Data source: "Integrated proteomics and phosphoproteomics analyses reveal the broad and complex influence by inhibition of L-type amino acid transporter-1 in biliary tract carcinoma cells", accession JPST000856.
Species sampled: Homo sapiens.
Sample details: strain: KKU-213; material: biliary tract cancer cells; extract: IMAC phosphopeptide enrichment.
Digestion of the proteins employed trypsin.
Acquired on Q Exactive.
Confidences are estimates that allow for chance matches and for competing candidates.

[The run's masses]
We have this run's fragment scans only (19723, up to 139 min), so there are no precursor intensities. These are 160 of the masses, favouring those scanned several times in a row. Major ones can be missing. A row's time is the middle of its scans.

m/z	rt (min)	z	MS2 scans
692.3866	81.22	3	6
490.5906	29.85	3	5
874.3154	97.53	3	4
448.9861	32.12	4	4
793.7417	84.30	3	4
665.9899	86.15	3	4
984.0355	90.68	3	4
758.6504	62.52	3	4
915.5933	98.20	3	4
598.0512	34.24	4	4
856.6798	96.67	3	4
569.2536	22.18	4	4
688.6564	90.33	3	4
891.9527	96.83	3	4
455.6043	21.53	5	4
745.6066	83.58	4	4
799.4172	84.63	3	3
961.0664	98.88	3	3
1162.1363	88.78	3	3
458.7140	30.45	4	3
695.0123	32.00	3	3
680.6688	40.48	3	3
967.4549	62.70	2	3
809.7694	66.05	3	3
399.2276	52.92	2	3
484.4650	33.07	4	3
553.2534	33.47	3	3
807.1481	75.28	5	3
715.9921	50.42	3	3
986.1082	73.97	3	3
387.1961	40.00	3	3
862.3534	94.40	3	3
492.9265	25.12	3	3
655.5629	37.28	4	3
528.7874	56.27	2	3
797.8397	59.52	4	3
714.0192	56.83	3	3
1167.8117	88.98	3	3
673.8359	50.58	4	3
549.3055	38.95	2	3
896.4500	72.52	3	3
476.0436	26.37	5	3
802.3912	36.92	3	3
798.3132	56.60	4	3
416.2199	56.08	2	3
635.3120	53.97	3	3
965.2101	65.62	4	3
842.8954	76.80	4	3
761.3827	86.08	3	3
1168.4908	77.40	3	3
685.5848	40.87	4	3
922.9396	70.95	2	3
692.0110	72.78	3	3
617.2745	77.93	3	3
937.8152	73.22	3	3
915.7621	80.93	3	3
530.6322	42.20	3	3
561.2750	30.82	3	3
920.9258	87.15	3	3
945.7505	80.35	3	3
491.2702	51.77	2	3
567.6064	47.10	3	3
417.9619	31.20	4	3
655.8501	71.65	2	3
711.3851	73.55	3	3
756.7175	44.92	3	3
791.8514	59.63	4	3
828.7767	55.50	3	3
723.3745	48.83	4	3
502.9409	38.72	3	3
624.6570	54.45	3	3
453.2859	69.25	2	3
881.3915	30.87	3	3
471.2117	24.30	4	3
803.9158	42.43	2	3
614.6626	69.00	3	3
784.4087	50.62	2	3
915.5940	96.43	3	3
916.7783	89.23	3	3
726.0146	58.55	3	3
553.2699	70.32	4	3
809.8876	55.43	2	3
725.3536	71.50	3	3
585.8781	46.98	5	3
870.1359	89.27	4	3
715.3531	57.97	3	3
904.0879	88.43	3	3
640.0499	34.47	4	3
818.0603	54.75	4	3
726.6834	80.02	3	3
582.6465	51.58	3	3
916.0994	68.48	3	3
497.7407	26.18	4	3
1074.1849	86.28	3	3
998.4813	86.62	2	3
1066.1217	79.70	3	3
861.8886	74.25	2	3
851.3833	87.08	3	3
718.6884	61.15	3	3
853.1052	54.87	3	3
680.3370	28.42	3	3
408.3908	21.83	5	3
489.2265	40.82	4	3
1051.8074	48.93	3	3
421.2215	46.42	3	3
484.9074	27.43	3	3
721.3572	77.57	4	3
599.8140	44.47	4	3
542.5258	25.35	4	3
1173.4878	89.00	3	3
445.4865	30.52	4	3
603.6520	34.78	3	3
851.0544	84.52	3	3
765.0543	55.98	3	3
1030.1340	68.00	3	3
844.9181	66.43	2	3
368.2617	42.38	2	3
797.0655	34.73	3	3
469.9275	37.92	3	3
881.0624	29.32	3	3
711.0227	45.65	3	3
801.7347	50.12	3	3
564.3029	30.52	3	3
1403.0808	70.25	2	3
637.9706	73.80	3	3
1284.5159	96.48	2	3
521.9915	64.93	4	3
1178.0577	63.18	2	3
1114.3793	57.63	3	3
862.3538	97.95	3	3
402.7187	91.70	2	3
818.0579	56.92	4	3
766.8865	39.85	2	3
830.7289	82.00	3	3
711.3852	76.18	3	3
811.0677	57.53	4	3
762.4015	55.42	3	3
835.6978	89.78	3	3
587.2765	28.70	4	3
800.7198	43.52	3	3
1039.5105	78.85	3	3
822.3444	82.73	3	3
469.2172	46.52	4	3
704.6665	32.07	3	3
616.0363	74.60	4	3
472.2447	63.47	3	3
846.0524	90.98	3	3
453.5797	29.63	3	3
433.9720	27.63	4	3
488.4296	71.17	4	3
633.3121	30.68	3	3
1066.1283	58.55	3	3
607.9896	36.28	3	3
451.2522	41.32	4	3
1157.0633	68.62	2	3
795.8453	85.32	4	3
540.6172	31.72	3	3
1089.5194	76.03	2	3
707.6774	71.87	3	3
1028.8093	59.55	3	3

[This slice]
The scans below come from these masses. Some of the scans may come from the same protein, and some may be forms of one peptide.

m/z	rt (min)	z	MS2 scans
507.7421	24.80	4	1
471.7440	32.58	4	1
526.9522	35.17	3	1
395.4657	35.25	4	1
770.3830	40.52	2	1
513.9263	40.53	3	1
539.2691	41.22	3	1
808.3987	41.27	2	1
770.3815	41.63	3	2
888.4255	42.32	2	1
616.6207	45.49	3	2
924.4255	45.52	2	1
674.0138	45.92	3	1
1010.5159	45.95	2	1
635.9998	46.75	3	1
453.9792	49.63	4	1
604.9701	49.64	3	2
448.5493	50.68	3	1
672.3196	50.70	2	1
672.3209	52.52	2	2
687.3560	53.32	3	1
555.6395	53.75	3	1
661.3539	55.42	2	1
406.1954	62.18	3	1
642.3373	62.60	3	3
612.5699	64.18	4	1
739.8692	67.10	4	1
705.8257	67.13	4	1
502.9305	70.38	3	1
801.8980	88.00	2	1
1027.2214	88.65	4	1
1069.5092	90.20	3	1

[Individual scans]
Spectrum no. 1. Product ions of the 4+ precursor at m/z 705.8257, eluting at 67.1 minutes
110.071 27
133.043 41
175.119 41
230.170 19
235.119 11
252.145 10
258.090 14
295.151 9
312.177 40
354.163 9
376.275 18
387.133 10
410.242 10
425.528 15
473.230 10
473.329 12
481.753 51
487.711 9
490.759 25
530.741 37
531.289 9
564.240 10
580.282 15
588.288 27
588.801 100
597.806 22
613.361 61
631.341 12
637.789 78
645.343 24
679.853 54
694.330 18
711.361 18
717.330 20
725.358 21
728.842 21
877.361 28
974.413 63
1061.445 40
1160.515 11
Best hit: [TMT6plex]-RSAS[Phospho]PHDVDLC[Carbamidomethyl]LVSPC[Carbamidomethyl]EFEHR
Confidence: 0.85
Other contenders: [TMT6plex]-RS[Phospho]ASPHDVDLC[Carbamidomethyl]LVSPC[Carbamidomethyl]EFEHR 0.10
The doubt is over which residue is modified.
From: Microtubule-associated protein 1S (MAP1S, Q66K74)
Peak annotations for the leading candidate: 110.071 is imm H, 133.043 is imm C(cam), 175.119 is y(1), 230.170 is whole tag, 235.119 is internal PH, 258.090 is internal PC[Carbamidomethyl], 295.151 is y(2)-NH3, 312.177 is y(2), 354.163 is b(7)³⁺, 387.133 is internal PC[Carbamidomethyl]E, 425.528 is b(9)³⁺, 473.230 is b(6)²⁺, 481.753 is b(7)-H3PO4²⁺, 487.711 is y(7)²⁺, 530.741 is b(7)²⁺, 531.289 is b(8)-H3PO4²⁺, 564.240 is internal PHDVD, 588.288 is y(4), 588.801 is b(9)-H3PO4²⁺, 613.361 is b(4)-H3PO4, 637.789 is b(9)²⁺, 645.343 is b(10)-H3PO4²⁺, 694.330 is b(10)²⁺, 717.330 is y(5), 725.358 is b(11)-H3PO4²⁺, 877.361 is y(6), 974.413 is y(7), 1061.445 is y(8), 1160.515 is y(9)

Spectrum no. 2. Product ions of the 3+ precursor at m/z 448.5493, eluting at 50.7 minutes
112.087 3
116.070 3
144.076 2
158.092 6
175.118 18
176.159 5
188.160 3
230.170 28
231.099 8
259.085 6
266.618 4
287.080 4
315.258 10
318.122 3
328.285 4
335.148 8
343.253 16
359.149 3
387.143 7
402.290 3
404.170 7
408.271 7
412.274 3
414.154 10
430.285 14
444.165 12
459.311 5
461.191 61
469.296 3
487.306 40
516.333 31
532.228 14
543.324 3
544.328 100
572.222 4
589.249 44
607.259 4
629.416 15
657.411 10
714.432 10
Best hit: [TMT6plex]-LSGGLGAGS[Phospho]C[Carbamidomethyl]R
Confidence: 0.99
From: Keratin, type I cytoskeletal 17 (KRT17, Q04695) (or a close relative), a common contaminant
Peak annotations: 112.087 is imm R-NH3, 158.092 is y(1)-NH3, 175.118 is y(1), 230.170 is whole tag, 231.099 is y(4)-H3PO4²⁺, 266.618 is y(5)-H3PO4²⁺, 315.258 is a(1), 318.122 is y(2)-NH3, 335.148 is y(2), 343.253 is b(1), 402.290 is a(2), 404.170 is y(3)-H3PO4, 412.274 is b(2)-H2O, 430.285 is b(2), 459.311 is a(3), 461.191 is y(4)-H3PO4, 469.296 is b(3)-H2O, 487.306 is b(3), 516.333 is a(4), 532.228 is y(5)-H3PO4, 544.328 is b(4), 589.249 is y(6)-H3PO4, 629.416 is a(5), 657.411 is b(5), 714.432 is b(6)

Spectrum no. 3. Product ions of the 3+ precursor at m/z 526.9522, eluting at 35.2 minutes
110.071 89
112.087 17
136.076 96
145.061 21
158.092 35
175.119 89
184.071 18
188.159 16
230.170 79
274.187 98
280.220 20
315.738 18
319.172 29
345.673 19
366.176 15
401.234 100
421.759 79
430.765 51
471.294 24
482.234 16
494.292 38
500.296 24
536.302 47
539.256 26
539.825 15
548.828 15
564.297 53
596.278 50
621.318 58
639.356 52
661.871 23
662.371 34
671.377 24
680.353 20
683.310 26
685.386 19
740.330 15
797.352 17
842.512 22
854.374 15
Best hit: [TMT6plex]-K[TMT6plex]AS[Phospho]DVHEVR
Confidence: 0.99
From: Pyruvate kinase PKM (PKM, P14618)
Peak annotations: 110.071 is imm H, 112.087 is imm R-NH3, 158.092 is y(1)-NH3, 175.119 is y(1), 230.170 is whole tag, 274.187 is y(2), 366.176 is internal VHE, 421.759 is b(4)-H3PO4²⁺, 471.294 is b(5)-H3PO4²⁺, 494.292 is prec-H3PO4³⁺, 539.825 is b(6)-H3PO4²⁺, 639.356 is y(5), 842.512 is b(4)-H3PO4

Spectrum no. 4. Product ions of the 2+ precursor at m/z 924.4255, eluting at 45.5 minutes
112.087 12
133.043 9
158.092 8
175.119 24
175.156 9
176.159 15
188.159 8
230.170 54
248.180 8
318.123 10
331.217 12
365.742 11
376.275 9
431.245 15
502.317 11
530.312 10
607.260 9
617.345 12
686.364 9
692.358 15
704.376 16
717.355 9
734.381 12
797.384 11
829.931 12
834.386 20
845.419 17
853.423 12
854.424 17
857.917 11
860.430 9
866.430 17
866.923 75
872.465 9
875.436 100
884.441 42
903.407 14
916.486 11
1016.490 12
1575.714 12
Best hit: [TMT6plex]-TSC[Carbamidomethyl]RLS[Phospho]GGLGAGSC[Carbamidomethyl]R
Confidence: 0.90
From: Keratin, type I cytoskeletal 17 (KRT17, Q04695) (or a close relative), a common contaminant
Peak annotations: 112.087 is imm R-NH3, 133.043 is imm C(cam), 158.092 is y(1)-NH3, 175.119 is y(1), 230.170 is whole tag, 318.123 is y(2)-NH3, 331.217 is b(1), 607.260 is y(6), 717.355 is b(4)-NH3, 734.381 is b(4), 834.386 is y(9), 875.436 is prec-H3PO4²⁺, 903.407 is y(10)-H3PO4, 916.486 is b(6)-H3PO4, 1016.490 is y(11)-H3PO4

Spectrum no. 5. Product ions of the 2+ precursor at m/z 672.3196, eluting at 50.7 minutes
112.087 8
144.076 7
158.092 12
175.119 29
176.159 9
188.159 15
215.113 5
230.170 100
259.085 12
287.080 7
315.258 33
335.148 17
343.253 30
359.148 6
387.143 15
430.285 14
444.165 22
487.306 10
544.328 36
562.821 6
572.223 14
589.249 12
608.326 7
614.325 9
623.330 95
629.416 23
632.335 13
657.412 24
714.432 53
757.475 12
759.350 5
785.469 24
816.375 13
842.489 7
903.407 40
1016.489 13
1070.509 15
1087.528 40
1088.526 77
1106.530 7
The same neutral mass as scan 2, in a different charge state and at about the same time. Recurring here: that scan's b(1), b(2), b(3), b(4), b(5), b(6), y(1) and y(2).
Best hit: [TMT6plex]-LSGGLGAGS[Phospho]C[Carbamidomethyl]R
Confidence: 0.99
From: Keratin, type I cytoskeletal 17 (KRT17, Q04695) (or a close relative), a common contaminant
Peak annotations: 112.087 is imm R-NH3, 158.092 is y(1)-NH3, 175.119 is y(1), 230.170 is whole tag, 315.258 is a(1), 335.148 is y(2), 343.253 is b(1), 430.285 is b(2), 487.306 is b(3), 544.328 is b(4), 589.249 is y(6)-H3PO4, 623.330 is prec-H3PO4²⁺, 629.416 is a(5), 657.412 is b(5), 714.432 is b(6), 757.475 is a(7), 759.350 is y(8)-H3PO4, 785.469 is b(7), 816.375 is y(9)-H3PO4, 842.489 is b(8), 903.407 is y(10)-H3PO4

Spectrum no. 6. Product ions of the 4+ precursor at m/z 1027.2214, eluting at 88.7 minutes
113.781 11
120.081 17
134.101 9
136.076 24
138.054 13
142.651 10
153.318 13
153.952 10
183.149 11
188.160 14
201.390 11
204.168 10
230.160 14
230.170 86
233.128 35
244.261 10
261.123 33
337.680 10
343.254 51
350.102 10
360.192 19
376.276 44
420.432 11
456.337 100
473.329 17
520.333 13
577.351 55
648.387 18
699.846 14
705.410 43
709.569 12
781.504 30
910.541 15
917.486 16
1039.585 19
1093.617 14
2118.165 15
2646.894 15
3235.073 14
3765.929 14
Best hit: [TMT6plex]-LIPLDEEC[Carbamidomethyl]SM[Oxidation]DETPYVETLEPGGSGGS[Phospho]PDGAGGSK[TMT6plex]
Confidence: 0.65
Other contenders: [TMT6plex]-LIPLDEEC[Carbamidomethyl]SM[Oxidation]DETPYVETLEPGGS[Phospho]GGSPDGAGGSK[TMT6plex] 0.10; [TMT6plex]-LIPLDEEC[Carbamidomethyl]SM[Oxidation]DET[Phospho]PYVETLEPGGSGGSPDGAGGSK[TMT6plex] 0.05; something else 0.20
The doubt is over which residue is modified.
From: Serine/threonine-protein phosphatase 1 regulatory subunit 10 (PPP1R10, Q96QC0)
Peak annotations for the leading candidate: 136.076 is imm Y, 230.170 is whole tag, 233.128 is internal PY-CO, 261.123 is internal PY, 343.254 is b(1), 350.102 is internal SM[Oxidation]D, 360.192 is internal PYV, 376.276 is y(1), 456.337 is b(2), 520.333 is y(3), 577.351 is y(4), 648.387 is y(5), 699.846 is y(15)-H3PO4²⁺, 705.410 is y(6), 781.504 is b(5), 910.541 is b(6), 917.486 is y(8), 1039.585 is b(7)

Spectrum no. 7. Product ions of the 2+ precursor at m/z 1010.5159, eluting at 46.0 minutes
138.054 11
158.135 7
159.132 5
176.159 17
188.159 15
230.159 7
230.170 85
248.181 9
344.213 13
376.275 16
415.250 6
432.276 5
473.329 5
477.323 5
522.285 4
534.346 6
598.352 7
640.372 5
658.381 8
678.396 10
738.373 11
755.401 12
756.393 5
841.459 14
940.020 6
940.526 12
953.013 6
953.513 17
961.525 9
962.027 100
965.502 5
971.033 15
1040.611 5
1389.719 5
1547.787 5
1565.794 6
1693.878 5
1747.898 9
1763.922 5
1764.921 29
Best hit: [TMT6plex]-NAS[Phospho]RDQVVYGSGTK[TMT6plex]
Confidence: 0.99
From: Voltage-gated chloride channel TMC4 (TMC4, Q7Z404)
Peak annotations: 230.170 is whole tag, 344.213 is b(1), 376.275 is y(1), 415.250 is b(2), 477.323 is y(2), 534.346 is y(3), 640.372 is b(4)-H3PO4, 678.396 is y(5), 755.401 is b(5)-H3PO4, 841.459 is y(6), 940.526 is y(7), 961.525 is prec-H3PO4²⁺

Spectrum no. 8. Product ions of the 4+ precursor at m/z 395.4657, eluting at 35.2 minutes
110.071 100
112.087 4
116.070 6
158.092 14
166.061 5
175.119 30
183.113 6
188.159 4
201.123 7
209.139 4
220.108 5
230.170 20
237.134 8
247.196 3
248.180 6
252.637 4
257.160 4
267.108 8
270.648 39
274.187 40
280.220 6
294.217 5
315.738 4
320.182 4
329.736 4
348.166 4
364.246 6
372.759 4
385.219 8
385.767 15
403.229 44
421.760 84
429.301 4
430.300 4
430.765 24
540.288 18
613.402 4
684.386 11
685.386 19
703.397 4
Best hit: [TMT6plex]-K[TMT6plex]AS[Phospho]DVHEVR
Confidence: 0.99
From: Pyruvate kinase PKM (PKM, P14618)
Peak annotations: 110.071 is imm H, 112.087 is imm R-NH3, 158.092 is y(1)-NH3, 175.119 is y(1), 209.139 is internal VH-CO, 230.170 is whole tag, 237.134 is internal VH, 257.160 is y(2)-NH3, 267.108 is internal HE, 270.648 is y(4)²⁺, 274.187 is y(2), 294.217 is b(1)²⁺, 320.182 is y(5)²⁺, 329.736 is b(2)²⁺, 364.246 is b(3)-H3PO4²⁺, 385.219 is y(3)-H2O, 403.229 is y(3), 421.760 is b(4)-H3PO4²⁺, 540.288 is y(4)

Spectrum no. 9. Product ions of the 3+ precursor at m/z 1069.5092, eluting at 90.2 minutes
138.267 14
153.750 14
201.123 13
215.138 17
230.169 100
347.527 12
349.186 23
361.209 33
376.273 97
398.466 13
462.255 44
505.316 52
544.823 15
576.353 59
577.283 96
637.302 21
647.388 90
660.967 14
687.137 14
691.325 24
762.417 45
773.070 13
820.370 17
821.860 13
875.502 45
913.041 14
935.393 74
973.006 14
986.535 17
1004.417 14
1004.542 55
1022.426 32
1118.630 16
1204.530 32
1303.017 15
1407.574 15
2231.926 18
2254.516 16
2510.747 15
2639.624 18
Best hit: [TMT6plex]-MTN[Deamidated]NEDS[Phospho]LSPTSSTLSNLELDAAEK[TMT6plex]
Confidence: 0.90
From: Myocardin-related transcription factor B (MRTFB, Q9ULH7)
Peak annotations: 201.123 is internal LS, 215.138 is internal TL, 230.169 is whole tag, 361.209 is b(1), 376.273 is y(1), 462.255 is b(2), 505.316 is y(2), 576.353 is y(3), 577.283 is b(3), 647.388 is y(4), 691.325 is b(4), 762.417 is y(5), 820.370 is b(5), 875.502 is y(6), 935.393 is b(6), 986.535 is y(7)-H2O, 1004.417 is b(7)-H3PO4, 1004.542 is y(7), 1204.530 is b(9)-H3PO4

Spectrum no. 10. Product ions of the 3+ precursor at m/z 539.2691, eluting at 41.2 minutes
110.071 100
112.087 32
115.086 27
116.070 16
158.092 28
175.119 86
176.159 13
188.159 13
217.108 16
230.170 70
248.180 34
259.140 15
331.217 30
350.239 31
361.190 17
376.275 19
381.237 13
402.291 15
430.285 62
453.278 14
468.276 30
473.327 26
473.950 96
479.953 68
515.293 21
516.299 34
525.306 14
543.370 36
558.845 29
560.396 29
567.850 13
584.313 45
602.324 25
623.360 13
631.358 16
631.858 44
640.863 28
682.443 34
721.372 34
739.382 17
Best hit: [TMT6plex]-TVLRHS[Phospho]GSLT[Phospho]R
Confidence: 0.55
Other contenders: [TMT6plex]-TVLRHS[Phospho]GS[Phospho]LTR 0.40
The doubt is over which residue is modified.
From: Phospholipid-transporting ATPase IH (ATP11A, P98196)
Peak annotations for the leading candidate: 110.071 is imm H, 112.087 is imm R-NH3, 158.092 is y(1)-NH3, 175.119 is y(1), 230.170 is whole tag, 331.217 is b(1), 350.239 is b(4)²⁺, 402.291 is a(2), 430.285 is b(2), 453.278 is b(6)-H3PO4²⁺, 515.293 is y(5)-H3PO4, 525.306 is b(8)-H3PO4²⁺, 543.370 is b(3), 682.443 is b(4)-NH3

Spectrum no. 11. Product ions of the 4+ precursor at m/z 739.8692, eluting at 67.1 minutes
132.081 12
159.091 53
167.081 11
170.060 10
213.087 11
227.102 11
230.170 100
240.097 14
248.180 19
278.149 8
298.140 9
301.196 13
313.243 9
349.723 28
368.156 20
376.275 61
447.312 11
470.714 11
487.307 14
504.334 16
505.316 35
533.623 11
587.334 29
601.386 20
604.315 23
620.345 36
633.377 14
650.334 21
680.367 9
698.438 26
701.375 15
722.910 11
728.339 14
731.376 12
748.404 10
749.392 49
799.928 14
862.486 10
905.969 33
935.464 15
Best hit: [TMT6plex]-RAEDK[TMT6plex]DEGIGS[Phospho]PDIWEDEK[TMT6plex]
Confidence: 0.99
From: Transcription factor AP-4 (TFAP4, Q01664)
Peak annotations: 159.091 is imm W, 213.087 is internal PD, 230.170 is whole tag, 376.275 is y(1), 487.307 is y(2)-H2O, 505.316 is y(2), 587.334 is b(6)²⁺, 620.345 is y(3), 680.367 is b(8)²⁺, 701.375 is b(4), 731.376 is y(4)-H2O, 749.392 is y(4), 799.928 is b(11)-H3PO4²⁺, 905.969 is b(13)-H3PO4²⁺, 935.464 is y(5)

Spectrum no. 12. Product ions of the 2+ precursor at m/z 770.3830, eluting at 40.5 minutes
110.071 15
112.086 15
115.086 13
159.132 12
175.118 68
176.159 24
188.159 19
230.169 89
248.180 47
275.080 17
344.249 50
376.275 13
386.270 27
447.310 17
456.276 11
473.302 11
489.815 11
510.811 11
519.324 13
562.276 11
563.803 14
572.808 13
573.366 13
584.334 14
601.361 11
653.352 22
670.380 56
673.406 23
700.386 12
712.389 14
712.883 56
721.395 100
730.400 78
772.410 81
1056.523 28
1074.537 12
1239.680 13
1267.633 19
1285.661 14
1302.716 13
Best hit: [TMT6plex]-RSQS[Phospho]PINC[Carbamidomethyl]IR
Confidence: 0.65
Other contenders: something else 0.35
From: PPP2R1A-PPP2R2A-interacting phosphatase regulator 1 (PABIR1, Q96E09), if the peptide is right
Peak annotations: 112.086 is imm R-NH3, 175.118 is y(1), 230.169 is whole tag, 275.080 is internal NC[Carbamidomethyl], 386.270 is b(1), 456.276 is b(2)-NH3, 473.302 is b(2), 562.276 is y(4), 573.366 is a(3), 584.334 is b(3)-NH3, 601.361 is b(3), 670.380 is b(4)-H3PO4, 721.395 is prec-H3PO4²⁺, 772.410 is y(6), 1056.523 is y(9)-H3PO4

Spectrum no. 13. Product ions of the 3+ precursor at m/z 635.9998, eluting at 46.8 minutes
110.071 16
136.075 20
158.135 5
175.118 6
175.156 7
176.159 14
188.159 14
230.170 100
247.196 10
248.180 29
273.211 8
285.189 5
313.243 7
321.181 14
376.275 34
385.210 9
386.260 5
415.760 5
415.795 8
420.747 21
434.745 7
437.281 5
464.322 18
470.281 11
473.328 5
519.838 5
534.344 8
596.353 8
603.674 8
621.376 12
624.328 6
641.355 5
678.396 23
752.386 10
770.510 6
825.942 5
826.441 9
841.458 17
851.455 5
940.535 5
Relative to scan 7, this peptide measures about 114.04 Da lighter. Recurring here: scan 7's y(1), y(3), y(5), y(6) and y(7).
Best hit: [TMT6plex]-AS[Phospho]RDQVVYGSGTK[TMT6plex]
Confidence: 0.99
From: Voltage-gated chloride channel TMC4 (TMC4, Q7Z404)
Peak annotations: 136.075 is imm Y, 230.170 is whole tag, 273.211 is a(1), 321.181 is b(4)-H3PO4²⁺, 376.275 is y(1), 385.210 is b(5)-H3PO4²⁺, 434.745 is b(6)-H3PO4²⁺, 534.344 is y(3), 621.376 is y(4), 641.355 is b(4)-H3PO4, 678.396 is y(5), 841.458 is y(6), 940.535 is y(7)

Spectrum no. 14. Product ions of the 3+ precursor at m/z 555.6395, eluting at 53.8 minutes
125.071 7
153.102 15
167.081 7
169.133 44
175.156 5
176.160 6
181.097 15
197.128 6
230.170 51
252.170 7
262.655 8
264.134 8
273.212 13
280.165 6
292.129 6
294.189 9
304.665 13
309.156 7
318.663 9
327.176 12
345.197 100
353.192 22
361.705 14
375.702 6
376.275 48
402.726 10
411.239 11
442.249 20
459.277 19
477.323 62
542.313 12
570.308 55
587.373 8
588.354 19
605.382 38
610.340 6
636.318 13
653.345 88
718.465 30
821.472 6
Best hit: [TMT6plex]-DPQT[Phospho]PVLQTK[TMT6plex]
Confidence: 0.99
From: Targeting protein for Xklp2 (TPX2, Q9ULW0)
Peak annotations: 169.133 is internal PV-CO, 197.128 is internal PV, 230.170 is whole tag, 294.189 is y(3)-H2O²⁺, 345.197 is b(1), 376.275 is y(1), 442.249 is b(2), 477.323 is y(2), 542.313 is a(3), 570.308 is b(3), 587.373 is y(3)-H2O, 588.354 is y(3)-NH3, 605.382 is y(3), 653.345 is b(4)-H3PO4, 718.465 is y(4)

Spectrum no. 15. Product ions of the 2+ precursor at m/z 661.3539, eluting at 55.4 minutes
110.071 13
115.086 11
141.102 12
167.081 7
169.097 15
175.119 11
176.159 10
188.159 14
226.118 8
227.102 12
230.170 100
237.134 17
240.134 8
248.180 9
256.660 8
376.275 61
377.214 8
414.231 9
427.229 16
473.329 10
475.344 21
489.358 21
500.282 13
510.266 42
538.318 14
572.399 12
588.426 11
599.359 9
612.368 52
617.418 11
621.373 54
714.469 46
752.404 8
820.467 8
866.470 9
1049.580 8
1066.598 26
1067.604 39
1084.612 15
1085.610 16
Best hit: [Acetyl]-ERLS[Phospho]AAPVK[TMT6plex]
Confidence: 0.90
From: Putative ankyrin repeat domain-containing protein 30B-like (ANKRD30BL, A7E2S9)
Peak annotations: 230.170 is whole tag, 240.134 is internal AAP, 376.275 is y(1), 475.344 is y(2), 510.266 is b(4)-H3PO4, 572.399 is y(3), 612.368 is prec-H3PO4²⁺, 714.469 is y(5)

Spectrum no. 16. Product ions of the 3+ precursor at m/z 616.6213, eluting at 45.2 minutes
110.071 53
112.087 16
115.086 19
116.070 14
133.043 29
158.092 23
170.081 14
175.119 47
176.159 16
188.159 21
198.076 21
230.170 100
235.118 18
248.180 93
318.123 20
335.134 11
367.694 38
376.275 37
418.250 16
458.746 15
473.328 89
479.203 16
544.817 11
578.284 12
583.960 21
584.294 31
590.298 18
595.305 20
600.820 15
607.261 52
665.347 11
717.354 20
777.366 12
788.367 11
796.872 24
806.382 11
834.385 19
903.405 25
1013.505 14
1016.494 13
The same neutral mass as scan 4, in a different charge state and at about the same time. Shared peaks include that scan's y(1), y(6) and y(9).
Best hit: [TMT6plex]-TSC[Carbamidomethyl]RLS[Phospho]GGLGAGSC[Carbamidomethyl]R
Confidence: 0.99
From: Keratin, type I cytoskeletal 17 (KRT17, Q04695) (or a close relative), a common contaminant
Peak annotations: 112.087 is imm R-NH3, 133.043 is imm C(cam), 158.092 is y(1)-NH3, 175.119 is y(1), 230.170 is whole tag, 318.123 is y(2)-NH3, 367.694 is b(4)²⁺, 418.250 is b(2), 458.746 is b(6)-H3PO4²⁺, 479.203 is y(4), 578.284 is b(3), 583.960 is prec-H3PO4³⁺, 584.294 is prec-H3PO4³⁺ iso1, 600.820 is b(10)-H3PO4²⁺, 607.261 is y(6), 717.354 is b(4)-NH3, 777.366 is y(8), 834.385 is y(9), 903.405 is y(10)-H3PO4, 1016.494 is y(11)-H3PO4

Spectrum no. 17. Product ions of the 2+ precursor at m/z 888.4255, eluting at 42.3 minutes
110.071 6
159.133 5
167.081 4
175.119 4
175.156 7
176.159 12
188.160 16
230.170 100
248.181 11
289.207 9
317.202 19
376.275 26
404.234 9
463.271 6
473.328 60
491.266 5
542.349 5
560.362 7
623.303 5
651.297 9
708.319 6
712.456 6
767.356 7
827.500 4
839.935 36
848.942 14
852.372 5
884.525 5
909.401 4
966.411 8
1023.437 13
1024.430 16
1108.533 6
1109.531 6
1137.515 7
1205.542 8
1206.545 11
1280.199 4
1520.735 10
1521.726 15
Best hit: [TMT6plex]-SSSC[Carbamidomethyl]GSGGGGIS[Phospho]PK[TMT6plex]
Confidence: 0.99
From: E3 ubiquitin-protein ligase CHFR (CHFR, Q96EP1)
Peak annotations: 230.170 is whole tag, 289.207 is a(1), 317.202 is b(1), 376.275 is y(1), 404.234 is b(2), 463.271 is a(3), 473.328 is y(2), 491.266 is b(3), 542.349 is y(3)-H3PO4, 623.303 is y(3)-NH3, 651.297 is b(4), 708.319 is b(5), 712.456 is y(5)-H3PO4, 852.372 is b(7), 909.401 is b(8), 966.411 is b(9), 1023.437 is b(10), 1108.533 is y(10)-NH3, 1109.531 is y(10)-NH3 iso1, 1205.542 is b(12)-H3PO4, 1206.545 is b(12)-H3PO4 iso1

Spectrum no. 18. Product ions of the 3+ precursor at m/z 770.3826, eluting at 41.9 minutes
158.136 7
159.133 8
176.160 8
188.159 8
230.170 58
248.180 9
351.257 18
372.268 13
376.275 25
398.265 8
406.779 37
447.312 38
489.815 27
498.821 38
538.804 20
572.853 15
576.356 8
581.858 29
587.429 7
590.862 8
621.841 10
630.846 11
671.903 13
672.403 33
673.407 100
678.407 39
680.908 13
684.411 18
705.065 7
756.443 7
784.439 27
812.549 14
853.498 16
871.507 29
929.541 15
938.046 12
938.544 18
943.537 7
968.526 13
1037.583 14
Best hit: none found

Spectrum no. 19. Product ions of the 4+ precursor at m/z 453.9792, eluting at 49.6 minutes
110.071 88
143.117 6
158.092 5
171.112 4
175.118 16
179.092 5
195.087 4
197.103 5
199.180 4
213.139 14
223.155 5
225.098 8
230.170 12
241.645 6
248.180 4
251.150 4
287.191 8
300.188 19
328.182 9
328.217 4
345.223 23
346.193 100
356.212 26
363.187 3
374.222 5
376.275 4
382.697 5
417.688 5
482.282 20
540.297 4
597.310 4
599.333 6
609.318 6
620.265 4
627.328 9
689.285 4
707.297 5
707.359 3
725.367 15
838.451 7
Best hit: [TMT6plex]-GS[Phospho]PSSHLLGADHGLR
Confidence: 0.60
Other contenders: [TMT6plex]-GSPS[Phospho]SHLLGADHGLR 0.30; [TMT6plex]-GSPSS[Phospho]HLLGADHGLR 0.05
The doubt is over which residue is modified.
From: Pre-mRNA-processing factor 40 homolog B (PRPF40B, Q6NWY9)
Peak annotations for the leading candidate: 110.071 is imm H, 143.117 is internal LG-CO, 158.092 is y(1)-NH3, 171.112 is internal LG, 175.118 is y(1), 195.087 is internal HG, 197.103 is internal SH-CO, 223.155 is internal HL-CO, 225.098 is internal SH, 230.170 is whole tag, 241.645 is y(4)²⁺, 251.150 is internal HL, 287.191 is b(1), 345.223 is y(3), 356.212 is b(2)-H3PO4, 363.187 is y(7)²⁺, 382.697 is b(6)-H3PO4²⁺, 482.282 is y(4), 540.297 is b(4)-H3PO4, 597.310 is y(5), 620.265 is b(4)-H2O, 627.328 is b(5)-H3PO4, 707.297 is b(5)-H2O, 707.359 is y(7)-H2O, 725.367 is y(7), 838.451 is y(8)

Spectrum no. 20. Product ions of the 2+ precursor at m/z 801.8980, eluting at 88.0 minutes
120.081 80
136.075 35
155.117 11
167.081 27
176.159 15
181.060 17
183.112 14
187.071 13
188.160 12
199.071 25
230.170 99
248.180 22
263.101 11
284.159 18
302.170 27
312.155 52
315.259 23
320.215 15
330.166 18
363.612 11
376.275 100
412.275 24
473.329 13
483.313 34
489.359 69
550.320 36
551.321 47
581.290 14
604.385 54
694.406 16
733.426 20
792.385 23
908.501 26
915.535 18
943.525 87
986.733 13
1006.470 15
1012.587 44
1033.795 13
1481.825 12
Best hit: [Acetyl]-SSLYPS[Phospho]LEDLK[TMT6plex]
Confidence: 0.99
From: Syntenin-2 (SDCBP2, Q9H190)
Peak annotations: 136.075 is imm Y, 199.071 is b(2)-H2O, 230.170 is whole tag, 302.170 is a(3), 312.155 is b(3)-H2O, 330.166 is b(3), 376.275 is y(1), 489.359 is y(2), 604.385 is y(3), 733.426 is y(4), 915.535 is y(6)-H3PO4, 1012.587 is y(7)-H3PO4

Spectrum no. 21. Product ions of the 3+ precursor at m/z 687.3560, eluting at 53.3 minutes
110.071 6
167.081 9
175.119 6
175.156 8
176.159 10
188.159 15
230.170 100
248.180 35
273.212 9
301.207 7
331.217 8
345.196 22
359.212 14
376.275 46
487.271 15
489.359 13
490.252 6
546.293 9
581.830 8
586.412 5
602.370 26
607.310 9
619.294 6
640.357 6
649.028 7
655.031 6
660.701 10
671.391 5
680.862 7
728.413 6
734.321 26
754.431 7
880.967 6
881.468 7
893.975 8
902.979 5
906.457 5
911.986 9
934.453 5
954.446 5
Best hit: [TMT6plex]-EMEDK[TMT6plex]VTS[Phospho]PEK[TMT6plex]
Confidence: 0.95
Other contenders: [TMT6plex]-EMEDK[TMT6plex]VT[Phospho]SPEK[TMT6plex] 0.05
The doubt is over which residue is modified.
From: cAMP-regulated phosphoprotein 19 (ARPP19, P56211)
Peak annotations for the leading candidate: 230.170 is whole tag, 331.217 is a(1), 359.212 is b(1), 376.275 is y(1), 490.252 is b(2), 546.293 is b(5)²⁺, 602.370 is y(3), 619.294 is b(3), 671.391 is y(4)-H3PO4, 680.862 is b(8)-H3PO4²⁺, 734.321 is b(4)

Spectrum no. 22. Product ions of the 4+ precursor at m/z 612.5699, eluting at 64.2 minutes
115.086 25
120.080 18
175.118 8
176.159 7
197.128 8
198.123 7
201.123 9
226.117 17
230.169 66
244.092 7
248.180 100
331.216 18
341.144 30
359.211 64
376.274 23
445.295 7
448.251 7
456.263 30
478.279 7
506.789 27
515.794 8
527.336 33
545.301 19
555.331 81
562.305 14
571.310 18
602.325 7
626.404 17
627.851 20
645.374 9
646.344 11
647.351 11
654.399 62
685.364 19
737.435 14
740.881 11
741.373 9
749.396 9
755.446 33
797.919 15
Best hit: [TMT6plex]-EPVVTPQDLEGPGRAES[Phospho]K[TMT6plex]
Confidence: 0.99
From: Microtubule-associated protein 1S (MAP1S, Q66K74)
Peak annotations: 197.128 is internal PV, 198.123 is internal PQ-CO, 201.123 is internal VT, 226.117 is internal PQ, 230.169 is whole tag, 244.092 is internal QD, 331.216 is a(1), 341.144 is internal PQD, 359.211 is b(1), 376.274 is y(1), 445.295 is y(2)-H3PO4, 456.263 is b(2), 478.279 is y(7)-H3PO4²⁺, 506.789 is y(8)-H3PO4²⁺, 527.336 is a(3), 555.331 is b(3), 571.310 is y(9)-H3PO4²⁺, 626.404 is a(4), 627.851 is y(10)-H3PO4²⁺, 645.374 is y(4)-H3PO4, 654.399 is b(4), 685.364 is y(11)-H3PO4²⁺, 737.435 is b(5)-H2O, 749.396 is y(12)-H3PO4²⁺, 755.446 is b(5), 797.919 is y(13)-H3PO4²⁺

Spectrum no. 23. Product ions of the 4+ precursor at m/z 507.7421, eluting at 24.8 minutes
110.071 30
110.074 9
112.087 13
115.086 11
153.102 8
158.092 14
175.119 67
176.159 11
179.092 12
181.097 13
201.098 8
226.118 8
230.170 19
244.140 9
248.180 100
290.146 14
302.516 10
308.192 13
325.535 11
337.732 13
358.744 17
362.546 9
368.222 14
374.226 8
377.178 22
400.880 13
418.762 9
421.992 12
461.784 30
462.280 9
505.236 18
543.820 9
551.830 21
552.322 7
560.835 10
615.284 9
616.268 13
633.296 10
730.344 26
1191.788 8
Best hit: none found

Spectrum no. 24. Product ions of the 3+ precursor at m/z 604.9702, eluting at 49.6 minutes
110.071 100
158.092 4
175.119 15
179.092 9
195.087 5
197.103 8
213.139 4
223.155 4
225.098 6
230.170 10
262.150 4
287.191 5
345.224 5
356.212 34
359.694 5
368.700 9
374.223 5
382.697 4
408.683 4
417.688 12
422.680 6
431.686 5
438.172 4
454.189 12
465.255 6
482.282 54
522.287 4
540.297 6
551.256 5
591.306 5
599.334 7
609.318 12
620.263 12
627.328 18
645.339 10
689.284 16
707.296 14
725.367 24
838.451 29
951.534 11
Best hit: [TMT6plex]-GS[Phospho]PSSHLLGADHGLR
Confidence: 0.95
From: Pre-mRNA-processing factor 40 homolog B (PRPF40B, Q6NWY9)
Peak annotations: 110.071 is imm H, 158.092 is y(1)-NH3, 175.119 is y(1), 195.087 is internal HG, 197.103 is internal SH-CO, 225.098 is internal SH, 230.170 is whole tag, 287.191 is b(1), 345.224 is y(3), 356.212 is b(2)-H3PO4, 382.697 is b(6)-H3PO4²⁺, 422.680 is b(6)-H2O²⁺, 431.686 is b(6)²⁺, 454.189 is b(2), 465.255 is y(4)-NH3, 482.282 is y(4), 540.297 is b(4)-H3PO4, 620.263 is b(4)-H2O, 627.328 is b(5)-H3PO4, 707.296 is b(5)-H2O, 725.367 is y(7), 838.451 is y(8), 951.534 is y(9)

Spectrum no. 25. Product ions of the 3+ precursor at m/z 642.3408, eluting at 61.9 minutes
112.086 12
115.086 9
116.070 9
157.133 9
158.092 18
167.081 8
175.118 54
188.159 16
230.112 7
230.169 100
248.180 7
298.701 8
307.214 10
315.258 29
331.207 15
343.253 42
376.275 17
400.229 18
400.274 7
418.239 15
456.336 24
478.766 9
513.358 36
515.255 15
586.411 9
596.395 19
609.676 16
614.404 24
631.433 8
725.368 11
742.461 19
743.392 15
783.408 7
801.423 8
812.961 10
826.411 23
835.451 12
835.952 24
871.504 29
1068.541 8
Best hit: [TMT6plex]-ILGTQEITARDS[Phospho]GVR
Confidence: 0.65
Other contenders: [TMT6plex]-ILGTQEIT[Phospho]ARDSGVR 0.35
The doubt is over which residue is modified.
From: EH domain-binding protein 1-like protein 1 (EHBP1L1, Q8N3D4)
Peak annotations for the leading candidate: 112.086 is imm R-NH3, 158.092 is y(1)-NH3, 175.118 is y(1), 230.112 is internal TQ, 230.169 is whole tag, 315.258 is a(1), 331.207 is y(3), 343.253 is b(1), 400.229 is y(4)-H3PO4, 456.336 is b(2), 478.766 is y(9)-H3PO4²⁺, 513.358 is b(3), 515.255 is y(5)-H3PO4, 586.411 is a(4), 596.395 is b(4)-H2O, 609.676 is prec-H3PO4³⁺, 614.404 is b(4), 742.461 is b(5), 826.411 is b(13)²⁺, 871.504 is b(6)

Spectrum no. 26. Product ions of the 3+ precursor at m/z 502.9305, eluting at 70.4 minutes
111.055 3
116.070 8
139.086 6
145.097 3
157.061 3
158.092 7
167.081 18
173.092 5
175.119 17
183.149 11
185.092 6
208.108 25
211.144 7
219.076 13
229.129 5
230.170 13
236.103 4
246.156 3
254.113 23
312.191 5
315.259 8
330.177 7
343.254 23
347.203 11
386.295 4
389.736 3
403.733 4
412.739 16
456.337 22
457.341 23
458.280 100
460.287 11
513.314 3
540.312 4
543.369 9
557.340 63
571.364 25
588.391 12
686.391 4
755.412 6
Best hit: [TMT6plex]-LDIDS[Phospho]PPITAR
Confidence: 0.99
From: Pyruvate kinase PKM (PKM, P14618)
Peak annotations: 145.097 is internal TA-CO, 158.092 is y(1)-NH3, 173.092 is internal TA, 175.119 is y(1), 183.149 is internal PI-CO, 211.144 is internal PI, 229.129 is y(2)-NH3, 230.170 is whole tag, 246.156 is y(2), 312.191 is internal PIT, 315.259 is a(1), 330.177 is y(3)-NH3, 343.254 is b(1), 347.203 is y(3), 458.280 is b(2), 460.287 is y(4), 540.312 is y(5)-NH3, 543.369 is a(3), 557.340 is y(5), 571.364 is b(3), 686.391 is b(4), 755.412 is b(5)-H3PO4

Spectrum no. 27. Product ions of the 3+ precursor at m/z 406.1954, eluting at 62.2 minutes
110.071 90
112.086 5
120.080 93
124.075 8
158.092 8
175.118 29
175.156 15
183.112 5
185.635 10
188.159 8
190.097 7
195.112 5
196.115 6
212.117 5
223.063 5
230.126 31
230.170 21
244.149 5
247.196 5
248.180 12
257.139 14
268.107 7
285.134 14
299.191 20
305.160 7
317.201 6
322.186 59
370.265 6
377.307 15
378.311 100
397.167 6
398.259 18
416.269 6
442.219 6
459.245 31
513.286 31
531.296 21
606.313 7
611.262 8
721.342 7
Best hit: [TMT6plex]-S[Phospho]VDFHFR
Confidence: 0.99
From: Targeting protein for Xklp2 (TPX2, Q9ULW0)
Peak annotations: 110.071 is imm H, 112.086 is imm R-NH3, 120.080 is imm F, 158.092 is y(1)-NH3, 175.118 is y(1), 230.126 is y(3)²⁺, 230.170 is whole tag, 257.139 is internal FH-CO, 285.134 is internal FH, 305.160 is y(2)-NH3, 322.186 is y(2), 397.167 is b(1), 398.259 is b(2)-H3PO4, 442.219 is y(3)-NH3, 459.245 is y(3), 513.286 is b(3)-H3PO4, 606.313 is y(4), 611.262 is b(3), 721.342 is y(5)

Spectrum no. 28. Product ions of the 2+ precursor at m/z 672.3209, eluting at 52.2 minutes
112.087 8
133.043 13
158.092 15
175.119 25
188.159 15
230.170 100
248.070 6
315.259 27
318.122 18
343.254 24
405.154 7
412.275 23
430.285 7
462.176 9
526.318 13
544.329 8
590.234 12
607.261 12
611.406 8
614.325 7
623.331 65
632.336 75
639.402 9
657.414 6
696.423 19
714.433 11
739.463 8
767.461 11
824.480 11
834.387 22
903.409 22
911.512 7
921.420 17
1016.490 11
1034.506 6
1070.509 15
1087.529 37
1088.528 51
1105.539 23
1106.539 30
Relative to scan 4, this peptide measures about 504.21 Da lighter. Recurring here: that scan's y(1), y(6) and y(9).
Best hit: [TMT6plex]-LS[Phospho]GGLGAGSC[Carbamidomethyl]R
Confidence: 0.99
From: Keratin, type I cytoskeletal 17 (KRT17, Q04695) (or a close relative), a common contaminant
Peak annotations: 112.087 is imm R-NH3, 133.043 is imm C(cam), 158.092 is y(1)-NH3, 175.119 is y(1), 230.170 is whole tag, 248.070 is internal SC[Carbamidomethyl], 315.259 is a(1), 318.122 is y(2)-NH3, 343.254 is b(1), 405.154 is y(3)-NH3, 412.275 is b(2)-H3PO4, 462.176 is y(4)-NH3, 526.318 is b(4)-H3PO4, 590.234 is y(6)-NH3, 607.261 is y(6), 623.331 is prec-H3PO4²⁺, 639.402 is b(5)-H3PO4, 696.423 is b(6)-H3PO4, 767.461 is b(7)-H3PO4, 824.480 is b(8)-H3PO4, 834.387 is y(9), 903.409 is y(10)-H3PO4, 911.512 is b(9)-H3PO4

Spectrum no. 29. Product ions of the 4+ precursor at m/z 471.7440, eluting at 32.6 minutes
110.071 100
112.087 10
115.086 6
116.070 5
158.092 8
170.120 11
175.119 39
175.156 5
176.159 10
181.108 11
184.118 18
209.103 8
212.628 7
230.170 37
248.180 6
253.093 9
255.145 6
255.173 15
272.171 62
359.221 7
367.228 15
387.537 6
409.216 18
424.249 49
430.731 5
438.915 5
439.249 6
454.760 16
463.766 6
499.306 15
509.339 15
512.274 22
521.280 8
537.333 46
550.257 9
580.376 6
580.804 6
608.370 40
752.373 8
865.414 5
Best hit: [TMT6plex]-HGINFYDASLGTFGR
Confidence: 0.80
Other contenders: something else 0.20
From: Nucleolar pre-ribosomal-associated protein 1 (URB1, O60287), if the peptide is right
Peak annotations: 110.071 is imm H, 112.087 is imm R-NH3, 158.092 is y(1)-NH3, 175.119 is y(1), 184.118 is b(1)²⁺, 212.628 is b(2)²⁺, 230.170 is whole tag, 367.228 is b(1), 424.249 is b(2), 509.339 is a(3), 537.333 is b(3)

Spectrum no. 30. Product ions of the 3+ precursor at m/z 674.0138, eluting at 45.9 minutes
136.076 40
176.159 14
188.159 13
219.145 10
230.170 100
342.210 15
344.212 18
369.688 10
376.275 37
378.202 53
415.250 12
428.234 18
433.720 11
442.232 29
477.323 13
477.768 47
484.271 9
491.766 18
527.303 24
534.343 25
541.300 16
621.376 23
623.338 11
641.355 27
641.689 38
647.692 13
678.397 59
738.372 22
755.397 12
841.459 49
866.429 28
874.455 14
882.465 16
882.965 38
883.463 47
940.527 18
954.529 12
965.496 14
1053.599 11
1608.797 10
The same neutral mass as scan 7, in a different charge state and at about the same time. Recurring here: that scan's b(1), b(2), y(1), y(2), y(3), y(5), y(6) and y(7).
Best hit: [TMT6plex]-NAS[Phospho]RDQVVYGSGTK[TMT6plex]
Confidence: 0.99
From: Voltage-gated chloride channel TMC4 (TMC4, Q7Z404)
Peak annotations: 136.076 is imm Y, 230.170 is whole tag, 344.212 is b(1), 376.275 is y(1), 378.202 is b(5)-H3PO4²⁺, 415.250 is b(2), 442.232 is b(6)-H3PO4²⁺, 477.323 is y(2), 484.271 is b(3)-H3PO4, 491.766 is b(7)-H3PO4²⁺, 534.343 is y(3), 541.300 is b(8)-H3PO4²⁺, 621.376 is y(4), 641.355 is prec-H3PO4³⁺, 641.689 is prec-H3PO4³⁺ iso1, 678.397 is y(5), 755.397 is b(5)-H3PO4, 841.459 is y(6), 883.463 is b(6)-H3PO4, 940.527 is y(7)

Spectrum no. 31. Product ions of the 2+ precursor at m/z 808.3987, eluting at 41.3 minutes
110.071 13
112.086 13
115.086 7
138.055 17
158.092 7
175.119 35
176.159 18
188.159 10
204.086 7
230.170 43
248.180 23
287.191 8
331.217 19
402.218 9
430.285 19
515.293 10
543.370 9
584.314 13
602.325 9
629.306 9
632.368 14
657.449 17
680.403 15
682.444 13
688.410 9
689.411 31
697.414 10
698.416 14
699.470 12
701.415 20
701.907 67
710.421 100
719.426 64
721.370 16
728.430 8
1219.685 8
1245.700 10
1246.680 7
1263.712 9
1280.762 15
Best hit: [TMT6plex]-TVLRHS[Phospho]GSLT[Phospho]R
Confidence: 0.60
Other contenders: [TMT6plex]-TVLRHS[Phospho]GS[Phospho]LTR 0.40
The doubt is over which residue is modified.
From: Phospholipid-transporting ATPase IH (ATP11A, P98196)
Peak annotations for the leading candidate: 110.071 is imm H, 112.086 is imm R-NH3, 158.092 is y(1)-NH3, 175.119 is y(1), 230.170 is whole tag, 331.217 is b(1), 430.285 is b(2), 515.293 is y(5)-H3PO4, 543.370 is b(3), 682.444 is b(4)-NH3, 699.470 is b(4)

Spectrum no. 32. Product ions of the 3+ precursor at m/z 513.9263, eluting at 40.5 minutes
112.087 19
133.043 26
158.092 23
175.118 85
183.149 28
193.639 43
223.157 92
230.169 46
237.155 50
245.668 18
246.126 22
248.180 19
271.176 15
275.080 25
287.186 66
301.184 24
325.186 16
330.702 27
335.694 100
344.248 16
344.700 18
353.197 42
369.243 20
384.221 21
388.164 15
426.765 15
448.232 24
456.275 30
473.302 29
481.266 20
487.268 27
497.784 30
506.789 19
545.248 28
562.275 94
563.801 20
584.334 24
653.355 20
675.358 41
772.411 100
Best hit: [TMT6plex]-RSQS[Phospho]PINC[Carbamidomethyl]IR
Confidence: 0.99
From: PPP2R1A-PPP2R2A-interacting phosphatase regulator 1 (PABIR1, Q96E09)
Peak annotations: 112.087 is imm R-NH3, 133.043 is imm C(cam), 158.092 is y(1)-NH3, 175.118 is y(1), 193.639 is b(1)²⁺, 230.169 is whole tag, 237.155 is b(2)²⁺, 271.176 is y(2)-NH3, 275.080 is internal NC[Carbamidomethyl], 301.184 is b(3)²⁺, 325.186 is internal PIN, 335.694 is b(4)-H3PO4²⁺, 384.221 is b(5)-H3PO4²⁺, 388.164 is internal INC[Carbamidomethyl], 448.232 is y(3), 456.275 is b(2)-NH3, 473.302 is b(2), 481.266 is prec-H3PO4³⁺, 497.784 is b(7)-H3PO4²⁺, 545.248 is y(4)-NH3, 562.275 is y(4), 584.334 is b(3)-NH3, 675.358 is y(5), 772.411 is y(6)

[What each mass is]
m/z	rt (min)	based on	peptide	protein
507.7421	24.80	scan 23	unknown	-
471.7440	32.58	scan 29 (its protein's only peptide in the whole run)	[TMT6plex]-HGINFYDASLGTFGR (uncertain)	URB1, if the peptide is right (rests on one peptide)
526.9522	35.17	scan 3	[TMT6plex]-K[TMT6plex]AS[Phospho]DVHEVR	PKM
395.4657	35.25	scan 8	[TMT6plex]-K[TMT6plex]AS[Phospho]DVHEVR	PKM
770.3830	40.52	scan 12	[TMT6plex]-RSQS[Phospho]PINC[Carbamidomethyl]IR (uncertain)	PABIR1, if the peptide is right
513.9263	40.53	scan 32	[TMT6plex]-RSQS[Phospho]PINC[Carbamidomethyl]IR	PABIR1
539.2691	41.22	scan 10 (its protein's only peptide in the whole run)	[TMT6plex]-TVLRHS[Phospho]GSLT[Phospho]R (site uncertain)	ATP11A (rests on one peptide)
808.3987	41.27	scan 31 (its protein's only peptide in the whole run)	[TMT6plex]-TVLRHS[Phospho]GSLT[Phospho]R (site uncertain)	ATP11A (rests on one peptide)
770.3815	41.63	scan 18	unknown	-
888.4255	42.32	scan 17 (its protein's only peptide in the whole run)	[TMT6plex]-SSSC[Carbamidomethyl]GSGGGGIS[Phospho]PK[TMT6plex]	CHFR (rests on one peptide)
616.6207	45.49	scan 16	[TMT6plex]-TSC[Carbamidomethyl]RLS[Phospho]GGLGAGSC[Carbamidomethyl]R	KRT17 (or a close relative), a contaminant
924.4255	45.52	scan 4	[TMT6plex]-TSC[Carbamidomethyl]RLS[Phospho]GGLGAGSC[Carbamidomethyl]R	KRT17 (or a close relative), a contaminant
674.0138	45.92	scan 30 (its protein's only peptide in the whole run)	[TMT6plex]-NAS[Phospho]RDQVVYGSGTK[TMT6plex]	TMC4 (rests on one peptide)
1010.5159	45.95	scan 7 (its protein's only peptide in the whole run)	[TMT6plex]-NAS[Phospho]RDQVVYGSGTK[TMT6plex]	TMC4 (rests on one peptide)
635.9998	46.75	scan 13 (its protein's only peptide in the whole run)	[TMT6plex]-AS[Phospho]RDQVVYGSGTK[TMT6plex]	TMC4 (rests on one peptide)
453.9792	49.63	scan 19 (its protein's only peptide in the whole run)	[TMT6plex]-GS[Phospho]PSSHLLGADHGLR (site uncertain)	PRPF40B (rests on one peptide)
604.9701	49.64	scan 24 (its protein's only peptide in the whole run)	[TMT6plex]-GS[Phospho]PSSHLLGADHGLR	PRPF40B (rests on one peptide)
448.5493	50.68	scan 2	[TMT6plex]-LSGGLGAGS[Phospho]C[Carbamidomethyl]R	KRT17 (or a close relative), a contaminant
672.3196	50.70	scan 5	[TMT6plex]-LSGGLGAGS[Phospho]C[Carbamidomethyl]R	KRT17 (or a close relative), a contaminant
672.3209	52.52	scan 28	[TMT6plex]-LS[Phospho]GGLGAGSC[Carbamidomethyl]R	KRT17 (or a close relative), a contaminant
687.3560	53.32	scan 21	[TMT6plex]-EMEDK[TMT6plex]VTS[Phospho]PEK[TMT6plex] (site uncertain)	ARPP19
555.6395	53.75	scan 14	[TMT6plex]-DPQT[Phospho]PVLQTK[TMT6plex]	TPX2
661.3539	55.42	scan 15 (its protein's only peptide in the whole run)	[Acetyl]-ERLS[Phospho]AAPVK[TMT6plex]	ANKRD30BL (rests on one peptide)
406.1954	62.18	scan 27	[TMT6plex]-S[Phospho]VDFHFR	TPX2
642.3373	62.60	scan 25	[TMT6plex]-ILGTQEITARDS[Phospho]GVR (site uncertain)	EHBP1L1
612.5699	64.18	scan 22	[TMT6plex]-EPVVTPQDLEGPGRAES[Phospho]K[TMT6plex]	MAP1S
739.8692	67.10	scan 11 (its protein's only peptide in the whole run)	[TMT6plex]-RAEDK[TMT6plex]DEGIGS[Phospho]PDIWEDEK[TMT6plex]	TFAP4 (rests on one peptide)
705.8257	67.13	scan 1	[TMT6plex]-RSAS[Phospho]PHDVDLC[Carbamidomethyl]LVSPC[Carbamidomethyl]EFEHR (site uncertain)	MAP1S
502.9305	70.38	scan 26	[TMT6plex]-LDIDS[Phospho]PPITAR	PKM
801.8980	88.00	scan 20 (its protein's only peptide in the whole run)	[Acetyl]-SSLYPS[Phospho]LEDLK[TMT6plex]	SDCBP2 (rests on one peptide)
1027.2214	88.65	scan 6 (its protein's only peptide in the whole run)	[TMT6plex]-LIPLDEEC[Carbamidomethyl]SM[Oxidation]DETPYVETLEPGGSGGS[Phospho]PDGAGGSK[TMT6plex] (site uncertain)	PPP1R10 (rests on one peptide)
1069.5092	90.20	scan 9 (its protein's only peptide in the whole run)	[TMT6plex]-MTN[Deamidated]NEDS[Phospho]LSPTSSTLSNLELDAAEK[TMT6plex]	MRTFB (rests on one peptide)

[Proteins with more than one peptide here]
- Scans 1 and 22: 2 peptides of Microtubule-associated protein 1S (MAP1S, Q66K74). These scans cover residues 456-473 and 728-748 of its 1059 residues.
- Scans 2, 4, 5, 16 and 28: 2 peptides of Keratin, type I cytoskeletal 17 (KRT17, Q04695), a common contaminant. These scans cover residues 27-41 of its 432 residues.
- Scans 3, 8 and 26: 2 peptides of Pyruvate kinase PKM (PKM, P14618). These scans cover residues 33-43 and 247-255 of its 531 residues.
- Scans 7, 13 and 30: 2 peptides of Voltage-gated chloride channel TMC4 (TMC4, Q7Z404). These scans cover residues 107-120 of its 712 residues.
- Scans 14 and 27: 2 peptides of Targeting protein for Xklp2 (TPX2, Q9ULW0). These scans cover residues 257-263 and 366-375 of its 747 residues.